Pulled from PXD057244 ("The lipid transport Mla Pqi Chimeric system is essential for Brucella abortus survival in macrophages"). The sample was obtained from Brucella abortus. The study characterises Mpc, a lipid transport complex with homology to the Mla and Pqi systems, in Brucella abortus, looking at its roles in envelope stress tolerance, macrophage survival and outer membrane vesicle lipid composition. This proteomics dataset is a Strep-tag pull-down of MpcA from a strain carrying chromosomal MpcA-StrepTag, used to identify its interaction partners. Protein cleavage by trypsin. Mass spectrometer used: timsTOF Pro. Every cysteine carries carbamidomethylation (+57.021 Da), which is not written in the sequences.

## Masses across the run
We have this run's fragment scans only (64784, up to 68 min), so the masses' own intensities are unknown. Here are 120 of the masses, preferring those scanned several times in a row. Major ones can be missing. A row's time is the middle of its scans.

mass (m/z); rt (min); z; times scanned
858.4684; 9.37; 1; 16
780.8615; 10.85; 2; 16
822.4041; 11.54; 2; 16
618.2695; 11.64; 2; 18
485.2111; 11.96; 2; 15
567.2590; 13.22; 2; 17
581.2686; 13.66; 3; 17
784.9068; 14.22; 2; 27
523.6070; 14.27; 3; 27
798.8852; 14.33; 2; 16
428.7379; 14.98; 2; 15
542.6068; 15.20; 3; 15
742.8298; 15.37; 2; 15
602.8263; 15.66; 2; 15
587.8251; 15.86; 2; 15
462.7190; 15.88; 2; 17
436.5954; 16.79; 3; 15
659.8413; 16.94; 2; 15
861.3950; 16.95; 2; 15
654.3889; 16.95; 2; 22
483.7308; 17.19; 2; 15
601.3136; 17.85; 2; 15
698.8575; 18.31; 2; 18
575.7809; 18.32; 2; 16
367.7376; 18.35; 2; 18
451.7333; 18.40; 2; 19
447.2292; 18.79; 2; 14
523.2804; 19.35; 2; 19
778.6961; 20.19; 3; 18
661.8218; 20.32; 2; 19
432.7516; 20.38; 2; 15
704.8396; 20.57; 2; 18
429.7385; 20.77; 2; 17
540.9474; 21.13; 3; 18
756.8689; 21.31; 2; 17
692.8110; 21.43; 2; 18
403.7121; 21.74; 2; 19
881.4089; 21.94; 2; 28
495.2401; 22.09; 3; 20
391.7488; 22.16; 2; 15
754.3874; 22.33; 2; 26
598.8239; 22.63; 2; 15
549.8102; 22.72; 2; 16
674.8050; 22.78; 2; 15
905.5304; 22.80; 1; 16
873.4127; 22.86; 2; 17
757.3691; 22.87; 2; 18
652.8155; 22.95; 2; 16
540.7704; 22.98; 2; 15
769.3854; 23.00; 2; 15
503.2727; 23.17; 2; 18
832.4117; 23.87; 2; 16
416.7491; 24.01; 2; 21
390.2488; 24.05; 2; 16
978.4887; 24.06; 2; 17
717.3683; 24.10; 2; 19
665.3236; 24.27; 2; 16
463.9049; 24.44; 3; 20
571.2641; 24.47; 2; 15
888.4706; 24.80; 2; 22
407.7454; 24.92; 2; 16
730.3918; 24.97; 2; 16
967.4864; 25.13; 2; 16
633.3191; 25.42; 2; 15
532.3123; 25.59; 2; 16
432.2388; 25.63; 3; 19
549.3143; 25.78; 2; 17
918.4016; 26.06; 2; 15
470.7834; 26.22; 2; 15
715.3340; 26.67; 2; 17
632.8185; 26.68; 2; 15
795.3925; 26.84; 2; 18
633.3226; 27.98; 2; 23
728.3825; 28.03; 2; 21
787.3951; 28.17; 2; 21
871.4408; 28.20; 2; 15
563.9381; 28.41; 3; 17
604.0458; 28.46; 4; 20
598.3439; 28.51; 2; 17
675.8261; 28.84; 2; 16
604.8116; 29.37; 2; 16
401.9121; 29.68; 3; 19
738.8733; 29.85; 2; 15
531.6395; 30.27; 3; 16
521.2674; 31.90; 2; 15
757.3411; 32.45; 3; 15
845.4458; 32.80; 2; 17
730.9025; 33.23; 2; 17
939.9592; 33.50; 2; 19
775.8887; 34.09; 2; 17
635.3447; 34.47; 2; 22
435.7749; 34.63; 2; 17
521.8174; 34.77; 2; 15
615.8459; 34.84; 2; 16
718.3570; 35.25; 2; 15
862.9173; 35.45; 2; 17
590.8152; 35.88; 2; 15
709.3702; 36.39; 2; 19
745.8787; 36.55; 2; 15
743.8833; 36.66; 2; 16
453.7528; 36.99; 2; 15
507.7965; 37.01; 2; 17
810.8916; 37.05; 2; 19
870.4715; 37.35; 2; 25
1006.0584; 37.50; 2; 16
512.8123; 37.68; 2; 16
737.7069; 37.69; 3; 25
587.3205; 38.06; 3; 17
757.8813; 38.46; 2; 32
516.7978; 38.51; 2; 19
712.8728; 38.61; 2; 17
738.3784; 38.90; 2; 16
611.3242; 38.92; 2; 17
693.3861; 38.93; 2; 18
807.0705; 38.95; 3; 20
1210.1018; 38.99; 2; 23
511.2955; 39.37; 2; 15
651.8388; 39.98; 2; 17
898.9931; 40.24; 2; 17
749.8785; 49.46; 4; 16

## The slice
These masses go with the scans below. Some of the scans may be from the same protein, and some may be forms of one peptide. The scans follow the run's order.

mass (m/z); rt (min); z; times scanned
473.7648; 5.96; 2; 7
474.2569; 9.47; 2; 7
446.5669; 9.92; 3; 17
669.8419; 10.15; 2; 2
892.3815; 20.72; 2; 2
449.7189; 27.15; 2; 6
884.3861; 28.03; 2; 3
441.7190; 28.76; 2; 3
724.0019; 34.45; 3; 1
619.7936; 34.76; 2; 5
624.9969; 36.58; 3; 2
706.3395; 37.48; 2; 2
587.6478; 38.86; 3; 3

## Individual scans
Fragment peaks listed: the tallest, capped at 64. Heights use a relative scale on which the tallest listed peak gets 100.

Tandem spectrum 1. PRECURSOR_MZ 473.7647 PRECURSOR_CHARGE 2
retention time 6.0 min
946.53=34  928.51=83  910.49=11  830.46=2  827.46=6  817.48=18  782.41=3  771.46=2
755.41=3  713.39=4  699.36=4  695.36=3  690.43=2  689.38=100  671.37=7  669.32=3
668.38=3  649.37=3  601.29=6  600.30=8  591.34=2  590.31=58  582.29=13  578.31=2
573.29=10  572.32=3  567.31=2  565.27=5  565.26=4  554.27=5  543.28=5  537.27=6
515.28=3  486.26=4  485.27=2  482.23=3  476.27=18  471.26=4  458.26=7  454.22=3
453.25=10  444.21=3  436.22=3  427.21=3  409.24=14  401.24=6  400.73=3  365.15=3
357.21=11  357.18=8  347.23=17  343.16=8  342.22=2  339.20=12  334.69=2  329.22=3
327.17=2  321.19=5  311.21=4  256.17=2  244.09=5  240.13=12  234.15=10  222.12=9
What it could be: {"EKVNELSK": "99%"}
Protein: Alpha-S1-casein (CSN1S1, P02662, Bos taurus), a common contaminant
Assignments: y2 234.15, b2-18 240.13, internal NE 244.09, a3 329.22, b3-18 339.20, internal VNE 343.16, y3 347.23, internal NEL 357.18, b3 357.21, y7-17^2+ 400.73, y7^2+ 409.24, internal NELS 444.21, b4-18 453.25, y4-18 458.26, b4 471.26, y4 476.27, y5-17 573.29, b5-18 582.29, y5 590.31, b5 600.30, y6-18 671.37, y6 689.38, b6 713.39, b7-18 782.41, y7 817.48, parent 946.53

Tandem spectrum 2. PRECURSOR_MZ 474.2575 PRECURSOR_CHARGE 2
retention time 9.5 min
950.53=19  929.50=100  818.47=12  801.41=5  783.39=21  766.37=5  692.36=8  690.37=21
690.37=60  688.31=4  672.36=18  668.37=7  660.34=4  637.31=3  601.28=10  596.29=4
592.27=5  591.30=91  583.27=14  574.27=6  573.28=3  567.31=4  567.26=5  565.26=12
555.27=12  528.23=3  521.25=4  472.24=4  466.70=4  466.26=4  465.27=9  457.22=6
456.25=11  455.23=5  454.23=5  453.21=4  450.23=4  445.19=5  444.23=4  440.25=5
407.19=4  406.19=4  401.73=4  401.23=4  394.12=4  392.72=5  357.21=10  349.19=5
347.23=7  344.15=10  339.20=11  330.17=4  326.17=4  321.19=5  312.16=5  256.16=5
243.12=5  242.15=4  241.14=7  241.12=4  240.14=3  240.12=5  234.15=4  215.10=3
Against scan 1, the neutral mass is about 0.99 Da heavier. Recurring here: that scan's b3, y2 and y3. Moved by the same mass: scan 1's b4 to 472.24, b5 to 601.28, y5 to 591.30, y6 to 690.37, y7 to 818.47.
What it could be: {"EKVN[+0.9840]ELSK": "99%"}
Protein: Alpha-S1-casein (CSN1S1, P02662, Bos taurus), a common contaminant
Assignments: y2 234.15, b2-18 240.14, b2-17 241.12, internal ELS-18 312.16, internal ELS 330.17, b3-18 339.20, internal VN[+0.9840]E 344.15, y3 347.23, b3 357.21, internal N[+0.9840]ELS 445.19, b4-18 454.23, b4 472.24, y5-18 573.28, y5-17 574.27, b5-18 583.27, y5 591.30, b5 601.28, y6-18 672.36, y6 690.37, b7-18 783.39, b7 801.41, y7 818.47

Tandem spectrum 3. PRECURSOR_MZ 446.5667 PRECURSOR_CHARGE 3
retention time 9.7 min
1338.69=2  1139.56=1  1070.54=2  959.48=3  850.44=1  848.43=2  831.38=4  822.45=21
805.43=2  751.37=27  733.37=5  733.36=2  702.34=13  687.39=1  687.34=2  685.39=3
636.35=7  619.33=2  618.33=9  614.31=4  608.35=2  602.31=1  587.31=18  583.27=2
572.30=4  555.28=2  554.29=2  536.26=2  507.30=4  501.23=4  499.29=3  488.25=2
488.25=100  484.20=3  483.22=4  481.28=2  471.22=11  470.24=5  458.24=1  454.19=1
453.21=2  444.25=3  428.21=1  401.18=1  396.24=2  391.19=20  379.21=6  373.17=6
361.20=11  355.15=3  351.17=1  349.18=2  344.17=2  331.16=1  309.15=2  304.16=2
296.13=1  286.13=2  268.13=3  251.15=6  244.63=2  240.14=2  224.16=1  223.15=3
What it could be: {"HIQKEDVPSER": "99%"}
Protein: Alpha-S1-casein (CSN1S1, P02662, Bos taurus), a common contaminant
Assignments: a2 223.15, b2 251.15, y2 304.16, b3-18 361.20, b3 379.21, y3 391.19, y4-18 470.24, y4-17 471.22, y4 488.25, internal IQKE 499.29, internal QKED 501.23, b4 507.30, y5 587.31, a5 608.35, b5-18 618.33, b5-17 619.33, b5 636.35, y6 702.34, b6-18 733.37, b6 751.37, a7 822.45, y7 831.38, b7 850.44, y8 959.48

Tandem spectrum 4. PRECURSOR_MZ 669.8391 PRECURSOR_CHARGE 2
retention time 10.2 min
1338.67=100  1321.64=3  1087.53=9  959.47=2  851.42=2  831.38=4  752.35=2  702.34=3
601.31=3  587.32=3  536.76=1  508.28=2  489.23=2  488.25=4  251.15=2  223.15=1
Compared with scan 3, the neutral mass is about 0.99 Da heavier. Shared peaks include scan 3's b2, y4, y5, y6, y7 and y8. Shifted by that mass: that scan's b4 to 508.28, b6 to 752.35, b7 to 851.42.
What it could be: {"HIQ[+0.9840]KEDVPSER": "95%"}
Protein: Alpha-S1-casein (CSN1S1, P02662, Bos taurus), a common contaminant
Assignments: a2 223.15, b2 251.15, y4 488.25, b4 508.28, y5 587.32, y10^2+ 601.31, y6 702.34, b6 752.35, y7 831.38, b7 851.42, y8 959.47, parent 1338.67

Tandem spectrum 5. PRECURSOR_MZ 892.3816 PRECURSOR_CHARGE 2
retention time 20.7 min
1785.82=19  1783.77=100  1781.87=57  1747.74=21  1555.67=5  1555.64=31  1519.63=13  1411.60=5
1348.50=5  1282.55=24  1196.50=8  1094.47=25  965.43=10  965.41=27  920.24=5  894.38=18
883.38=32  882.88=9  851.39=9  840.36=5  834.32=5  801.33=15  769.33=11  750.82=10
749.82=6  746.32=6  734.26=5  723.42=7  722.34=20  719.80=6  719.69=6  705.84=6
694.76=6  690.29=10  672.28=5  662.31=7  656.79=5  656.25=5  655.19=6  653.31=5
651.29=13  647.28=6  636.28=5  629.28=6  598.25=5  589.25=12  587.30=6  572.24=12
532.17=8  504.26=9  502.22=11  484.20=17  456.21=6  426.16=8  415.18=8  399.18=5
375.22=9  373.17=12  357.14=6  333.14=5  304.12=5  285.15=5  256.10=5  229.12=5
What it could be: {"DIGSESTEDQAM[+15.9949]EDIK": "99%"}
Protein: Alpha-S1-casein (CSN1S1, P02662, Bos taurus), a common contaminant
Assignments: b2 229.12, internal SES 304.12, b4 373.17, y3 375.22, b5-18 484.20, b5 502.22, y4 504.26, b6 589.25, y10^2+ 598.25, y5 651.29, b7-18 672.28, b7 690.29, y6 722.34, y13^2+ 749.82, y14-18^2+ 769.33, b8-18 801.33, parent-18^2+ 883.38, y8 965.43, y9 1094.47, y11 1282.55, y12 1411.60, y14 1555.64, parent 1783.77

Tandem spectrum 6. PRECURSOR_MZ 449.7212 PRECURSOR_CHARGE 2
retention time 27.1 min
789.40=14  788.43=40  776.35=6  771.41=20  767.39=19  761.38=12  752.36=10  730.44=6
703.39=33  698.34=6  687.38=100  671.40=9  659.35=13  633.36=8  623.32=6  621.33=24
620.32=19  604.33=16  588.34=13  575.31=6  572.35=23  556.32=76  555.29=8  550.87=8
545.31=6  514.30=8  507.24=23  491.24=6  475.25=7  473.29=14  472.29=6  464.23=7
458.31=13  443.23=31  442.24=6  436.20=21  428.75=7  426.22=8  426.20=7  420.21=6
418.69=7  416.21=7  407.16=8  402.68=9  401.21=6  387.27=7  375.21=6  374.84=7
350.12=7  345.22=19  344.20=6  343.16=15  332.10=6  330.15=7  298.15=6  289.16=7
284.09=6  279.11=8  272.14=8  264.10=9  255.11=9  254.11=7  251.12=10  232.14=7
What it could be: {"MFIAM[+15.9949]NR": "90%"}
Protein: ABM domain-containing protein (BruAb2_0661, Q577W3)
Assignments: a2 251.12, y2-17 272.14, b2 279.11, y2 289.16, y3 436.20, y4 507.24, y5-64 556.32, y5 620.32, y6-64 703.39, y6 767.39

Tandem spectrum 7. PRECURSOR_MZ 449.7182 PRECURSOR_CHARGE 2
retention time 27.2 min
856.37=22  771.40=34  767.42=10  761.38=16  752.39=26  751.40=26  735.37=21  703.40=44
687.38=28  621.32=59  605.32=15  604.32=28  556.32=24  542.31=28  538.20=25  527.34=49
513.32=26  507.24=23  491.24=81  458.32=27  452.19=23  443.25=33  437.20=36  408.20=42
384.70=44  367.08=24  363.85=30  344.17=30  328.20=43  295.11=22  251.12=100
What it could be: {"M[+15.9949]FIAMNR": "99%"}
Protein: ABM domain-containing protein (BruAb2_0661, Q577W3)
Assignments: b2 295.11, b3 408.20, y4 491.24, y5 604.32, y6 751.40

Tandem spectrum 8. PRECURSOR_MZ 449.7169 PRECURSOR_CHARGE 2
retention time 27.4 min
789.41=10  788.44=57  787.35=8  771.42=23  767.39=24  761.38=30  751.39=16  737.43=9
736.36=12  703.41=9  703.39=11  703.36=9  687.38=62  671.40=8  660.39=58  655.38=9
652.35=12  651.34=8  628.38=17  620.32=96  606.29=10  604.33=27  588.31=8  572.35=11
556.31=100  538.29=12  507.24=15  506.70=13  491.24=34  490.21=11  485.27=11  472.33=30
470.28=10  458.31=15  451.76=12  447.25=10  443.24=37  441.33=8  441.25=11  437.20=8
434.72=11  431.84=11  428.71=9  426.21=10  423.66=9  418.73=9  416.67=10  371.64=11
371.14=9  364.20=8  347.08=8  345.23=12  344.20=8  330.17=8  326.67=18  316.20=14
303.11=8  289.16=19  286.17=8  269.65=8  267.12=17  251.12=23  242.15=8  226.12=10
The same precursor as scan 6 and at about the same time. Shared peaks include that scan's y2, y4, y5 and y6.
What it could be: {"MFIAM[+15.9949]NR": "95%"}
Protein: ABM domain-containing protein (BruAb2_0661, Q577W3)
Assignments: a2 251.12, y2 289.16, y4-64 443.24, y4-17 490.21, y4 507.24, y5 620.32, y6-64 703.39, y6 767.39

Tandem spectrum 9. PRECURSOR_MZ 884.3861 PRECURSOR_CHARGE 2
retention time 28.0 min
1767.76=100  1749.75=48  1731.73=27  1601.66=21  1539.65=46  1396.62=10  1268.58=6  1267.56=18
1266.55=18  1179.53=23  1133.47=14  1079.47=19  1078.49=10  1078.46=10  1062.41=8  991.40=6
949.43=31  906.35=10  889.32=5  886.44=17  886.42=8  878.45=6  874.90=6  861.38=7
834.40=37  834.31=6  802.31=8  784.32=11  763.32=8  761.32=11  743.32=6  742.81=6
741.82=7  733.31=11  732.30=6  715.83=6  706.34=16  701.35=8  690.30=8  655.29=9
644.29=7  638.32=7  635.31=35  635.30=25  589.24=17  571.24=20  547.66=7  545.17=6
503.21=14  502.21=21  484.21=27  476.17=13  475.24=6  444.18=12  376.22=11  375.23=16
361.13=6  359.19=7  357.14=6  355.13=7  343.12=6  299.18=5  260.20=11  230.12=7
Against scan 5, this peptide measures about 15.99 Da lighter. The peaks in common include that scan's b5, b6, b7 and y3. Moved by the same mass: that scan's y5 to 635.30, y6 to 706.34, y8 to 949.43, y9 to 1078.46, y11 to 1266.55.
What it could be: {"DIGSESTEDQAMEDIK": "99%"}
Protein: Alpha-S1-casein (CSN1S1, P02662, Bos taurus), a common contaminant
Assignments: y2 260.20, y3 375.23, b5-18 484.21, b5 502.21, b6-18 571.24, b6 589.24, y5 635.30, b7 690.30, y6 706.34, y13-17^2+ 733.31, y13^2+ 741.82, y14-18^2+ 761.32, y7 834.40, y8 949.43, b10 1062.41, y9 1078.46, b11 1133.47, y10 1179.53, y11 1266.55, y11 M+1 1267.56, y14 1539.65, parent 1767.76

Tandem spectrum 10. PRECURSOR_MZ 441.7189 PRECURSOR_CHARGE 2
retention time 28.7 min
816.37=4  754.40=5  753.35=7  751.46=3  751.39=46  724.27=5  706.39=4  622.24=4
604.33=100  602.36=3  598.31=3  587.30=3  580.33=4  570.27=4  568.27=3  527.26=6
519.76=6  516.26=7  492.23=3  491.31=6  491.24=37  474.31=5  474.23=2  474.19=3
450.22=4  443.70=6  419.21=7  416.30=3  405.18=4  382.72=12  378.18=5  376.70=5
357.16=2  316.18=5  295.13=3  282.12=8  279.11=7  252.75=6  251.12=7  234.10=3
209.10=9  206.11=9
Relative to scan 8, this peptide measures about 16.00 Da lighter. Shifted by that mass: that scan's y4 to 491.24, y5 to 604.33, y6 to 751.39.
What it could be: {"MFIAMNR": "95%"}
Protein: ABM domain-containing protein (BruAb2_0661, Q577W3)
Assignments: a2 251.12, b2 279.11, y4 491.24, y5-17 587.30, y5 604.33, y6 751.39

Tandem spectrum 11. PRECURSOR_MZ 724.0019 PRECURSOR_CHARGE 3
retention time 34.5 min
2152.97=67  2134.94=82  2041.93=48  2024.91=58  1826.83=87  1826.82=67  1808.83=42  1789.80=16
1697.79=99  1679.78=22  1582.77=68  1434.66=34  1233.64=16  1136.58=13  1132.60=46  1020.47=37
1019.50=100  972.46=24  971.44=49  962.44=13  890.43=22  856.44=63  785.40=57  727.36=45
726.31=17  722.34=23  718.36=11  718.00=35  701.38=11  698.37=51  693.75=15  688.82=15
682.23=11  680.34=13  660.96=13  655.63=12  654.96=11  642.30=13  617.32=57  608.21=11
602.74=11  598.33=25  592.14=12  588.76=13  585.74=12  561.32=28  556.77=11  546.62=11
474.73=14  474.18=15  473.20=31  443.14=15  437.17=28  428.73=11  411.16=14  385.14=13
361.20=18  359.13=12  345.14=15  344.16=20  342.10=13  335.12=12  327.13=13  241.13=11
What it could be: {"GATNEDEGYTLYASHTVWR": "99%"}
Protein: ABM domain-containing protein (BruAb2_0661, Q577W3)
Assignments: b4-17 327.13, b4 344.16, y2 361.20, y7^2+ 428.73, b5 473.20, y4 561.32, y10^2+ 617.32, y5 698.37, parent-18^3+ 718.00, y12-18^2+ 718.36, y12^2+ 727.36, y6 785.40, y7 856.44, y16-17^2+ 962.44, y8 1019.50, y9 1132.60, y10 1233.64, y13 1582.77, y14-18 1679.78, y14 1697.79, y15-18 1808.83, y15 1826.83, y17-17 2024.91, y17 2041.93

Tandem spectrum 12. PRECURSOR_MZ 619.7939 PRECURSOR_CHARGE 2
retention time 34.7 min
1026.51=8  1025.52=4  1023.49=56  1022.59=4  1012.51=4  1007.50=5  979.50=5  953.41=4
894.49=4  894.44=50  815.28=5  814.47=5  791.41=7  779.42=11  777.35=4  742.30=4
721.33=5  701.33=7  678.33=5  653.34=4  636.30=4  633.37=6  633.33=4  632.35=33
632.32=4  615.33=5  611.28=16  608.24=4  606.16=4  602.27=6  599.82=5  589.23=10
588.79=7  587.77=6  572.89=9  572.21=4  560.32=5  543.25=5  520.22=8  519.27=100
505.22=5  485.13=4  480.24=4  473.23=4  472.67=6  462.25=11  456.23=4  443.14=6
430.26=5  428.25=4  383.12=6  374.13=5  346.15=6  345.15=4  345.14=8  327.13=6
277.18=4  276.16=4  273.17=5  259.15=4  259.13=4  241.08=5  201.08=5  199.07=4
What it could be: {"SQEDFIGWTR": "99%"}
Protein: ABM domain-containing protein (BruAb2_0661, Q577W3)
Assignments: b2-17 199.07, y2 276.16, b3-18 327.13, b3 345.14, b4-17 443.14, y3 462.25, y4 519.27, b5-18 589.23, parent-17^2+ 611.28, y5-17 615.33, y5 632.35, b7 777.35, y6 779.42, y7 894.44, y8 1023.49

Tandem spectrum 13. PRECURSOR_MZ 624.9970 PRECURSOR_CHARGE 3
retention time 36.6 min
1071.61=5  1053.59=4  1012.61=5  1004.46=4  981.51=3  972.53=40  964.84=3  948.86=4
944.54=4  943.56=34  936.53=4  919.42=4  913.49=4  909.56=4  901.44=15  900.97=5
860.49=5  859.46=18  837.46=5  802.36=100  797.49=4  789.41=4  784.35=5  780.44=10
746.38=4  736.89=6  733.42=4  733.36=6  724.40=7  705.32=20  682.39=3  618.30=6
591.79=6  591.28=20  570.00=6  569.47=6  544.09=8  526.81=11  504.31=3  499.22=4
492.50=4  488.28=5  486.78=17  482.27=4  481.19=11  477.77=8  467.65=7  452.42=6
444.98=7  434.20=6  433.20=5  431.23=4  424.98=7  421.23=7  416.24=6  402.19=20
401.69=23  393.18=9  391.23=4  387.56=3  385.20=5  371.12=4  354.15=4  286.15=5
What it could be: {"YKVPQ[+0.9840]LEIVPNSAEER": "95%"}
Protein: Alpha-S1-casein (CSN1S1, P02662, Bos taurus), a common contaminant
Assignments: y2-18 286.15, b3 391.23, y7-17^2+ 393.18, y7^2+ 401.69, b7-18^2+ 421.23, y3 433.20, b8-18^2+ 477.77, b8^2+ 486.78, b4 488.28, y5 591.28, y6 705.32, y13-17^2+ 733.36, y7-18 784.35, y7 802.36, b7 859.46, y8 901.44, a8 944.54, b8 972.53, b9-18 1053.59, b9 1071.61

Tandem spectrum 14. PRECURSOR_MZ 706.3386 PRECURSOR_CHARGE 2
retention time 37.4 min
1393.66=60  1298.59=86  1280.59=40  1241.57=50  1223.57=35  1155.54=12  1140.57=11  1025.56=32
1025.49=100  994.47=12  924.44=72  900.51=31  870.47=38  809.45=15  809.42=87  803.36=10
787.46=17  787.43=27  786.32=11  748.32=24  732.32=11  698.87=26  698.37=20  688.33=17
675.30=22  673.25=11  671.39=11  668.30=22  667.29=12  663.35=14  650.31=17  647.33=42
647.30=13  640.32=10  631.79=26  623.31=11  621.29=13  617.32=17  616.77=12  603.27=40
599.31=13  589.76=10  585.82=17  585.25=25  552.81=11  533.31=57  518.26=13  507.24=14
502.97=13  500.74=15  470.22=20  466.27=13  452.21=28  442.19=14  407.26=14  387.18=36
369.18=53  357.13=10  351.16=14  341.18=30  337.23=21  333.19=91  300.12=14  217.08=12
What it could be: {"IGSETDFETVWK": "99%"}
Protein: ABM domain-containing protein (BruAb2_0661, Q577W3)
Assignments: internal SE 217.08, y2 333.19, b4-18 369.18, b4 387.18, b5-18 470.22, y4 533.31, b6-18 585.25, b6 603.27, y10^2+ 621.29, b7-18 732.32, y6 809.42, y7 924.44, y8 1025.49, y10-18 1223.57, y10 1241.57, y11-18 1280.59, y11 1298.59

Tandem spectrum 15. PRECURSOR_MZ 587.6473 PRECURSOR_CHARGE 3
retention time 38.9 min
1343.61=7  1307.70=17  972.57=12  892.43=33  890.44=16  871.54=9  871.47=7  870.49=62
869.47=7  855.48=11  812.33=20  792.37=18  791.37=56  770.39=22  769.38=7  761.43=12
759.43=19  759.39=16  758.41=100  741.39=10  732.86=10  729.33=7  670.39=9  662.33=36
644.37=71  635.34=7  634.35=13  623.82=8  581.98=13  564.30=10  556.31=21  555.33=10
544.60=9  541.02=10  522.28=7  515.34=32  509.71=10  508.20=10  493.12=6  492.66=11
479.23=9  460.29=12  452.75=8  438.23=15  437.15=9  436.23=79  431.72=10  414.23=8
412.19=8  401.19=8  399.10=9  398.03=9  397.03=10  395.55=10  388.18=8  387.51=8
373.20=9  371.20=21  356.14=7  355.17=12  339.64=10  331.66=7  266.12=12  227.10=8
What it could be: {"HQGLPQ[+0.9840]EVLNENLLR": "98%"}
Protein: Alpha-S1-casein (CSN1S1, P02662, Bos taurus), a common contaminant
Assignments: b2 266.12, b6^2+ 331.66, y6-17^2+ 371.20, b4 436.23, y4 515.34, parent-17^3+ 581.98, y5 644.37, b6 662.33, y6-17 741.39, y6 758.41, b7 791.37, b8 890.44, y11-18 1307.70, b12-17 1343.61

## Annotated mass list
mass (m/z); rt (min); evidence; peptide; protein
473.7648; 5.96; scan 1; EKVNELSK; CSN1S1 of Bos taurus, a contaminant
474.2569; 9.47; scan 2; EKVN[+0.9840]ELSK; CSN1S1 of Bos taurus, a contaminant
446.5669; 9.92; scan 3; HIQKEDVPSER; CSN1S1 of Bos taurus, a contaminant
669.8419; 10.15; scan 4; HIQ[+0.9840]KEDVPSER; CSN1S1 of Bos taurus, a contaminant
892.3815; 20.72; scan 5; DIGSESTEDQAM[+15.9949]EDIK; CSN1S1 of Bos taurus, a contaminant
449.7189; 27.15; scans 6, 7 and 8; M[+15.9949]FIAMNR; ABM domain-containing protein (Q577W3)
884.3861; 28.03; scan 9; DIGSESTEDQAMEDIK; CSN1S1 of Bos taurus, a contaminant
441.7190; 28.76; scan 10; MFIAMNR; ABM domain-containing protein (Q577W3)
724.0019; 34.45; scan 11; GATNEDEGYTLYASHTVWR; ABM domain-containing protein (Q577W3)
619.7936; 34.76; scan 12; SQEDFIGWTR; ABM domain-containing protein (Q577W3)
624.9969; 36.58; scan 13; YKVPQ[+0.9840]LEIVPNSAEER; CSN1S1 of Bos taurus, a contaminant
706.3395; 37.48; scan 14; IGSETDFETVWK; ABM domain-containing protein (Q577W3)
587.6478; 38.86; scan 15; HQGLPQ[+0.9840]EVLNENLLR; CSN1S1 of Bos taurus, a contaminant

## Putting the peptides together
- Scans 1, 2, 3, 4, 5, 9, 13 and 15: 5 peptides of Alpha-S1-casein (CSN1S1, P02662, Bos taurus), a common contaminant. These scans cover residues 23-37, 50-73, 95-105 and 119-134 of its 214 residues.
- Scans 6, 7, 8, 10, 11, 12 and 14: 4 peptides of ABM domain-containing protein (BruAb2_0661, Q577W3). These scans cover residues 1-7, 12-23 and 43-71 of its 104 residues.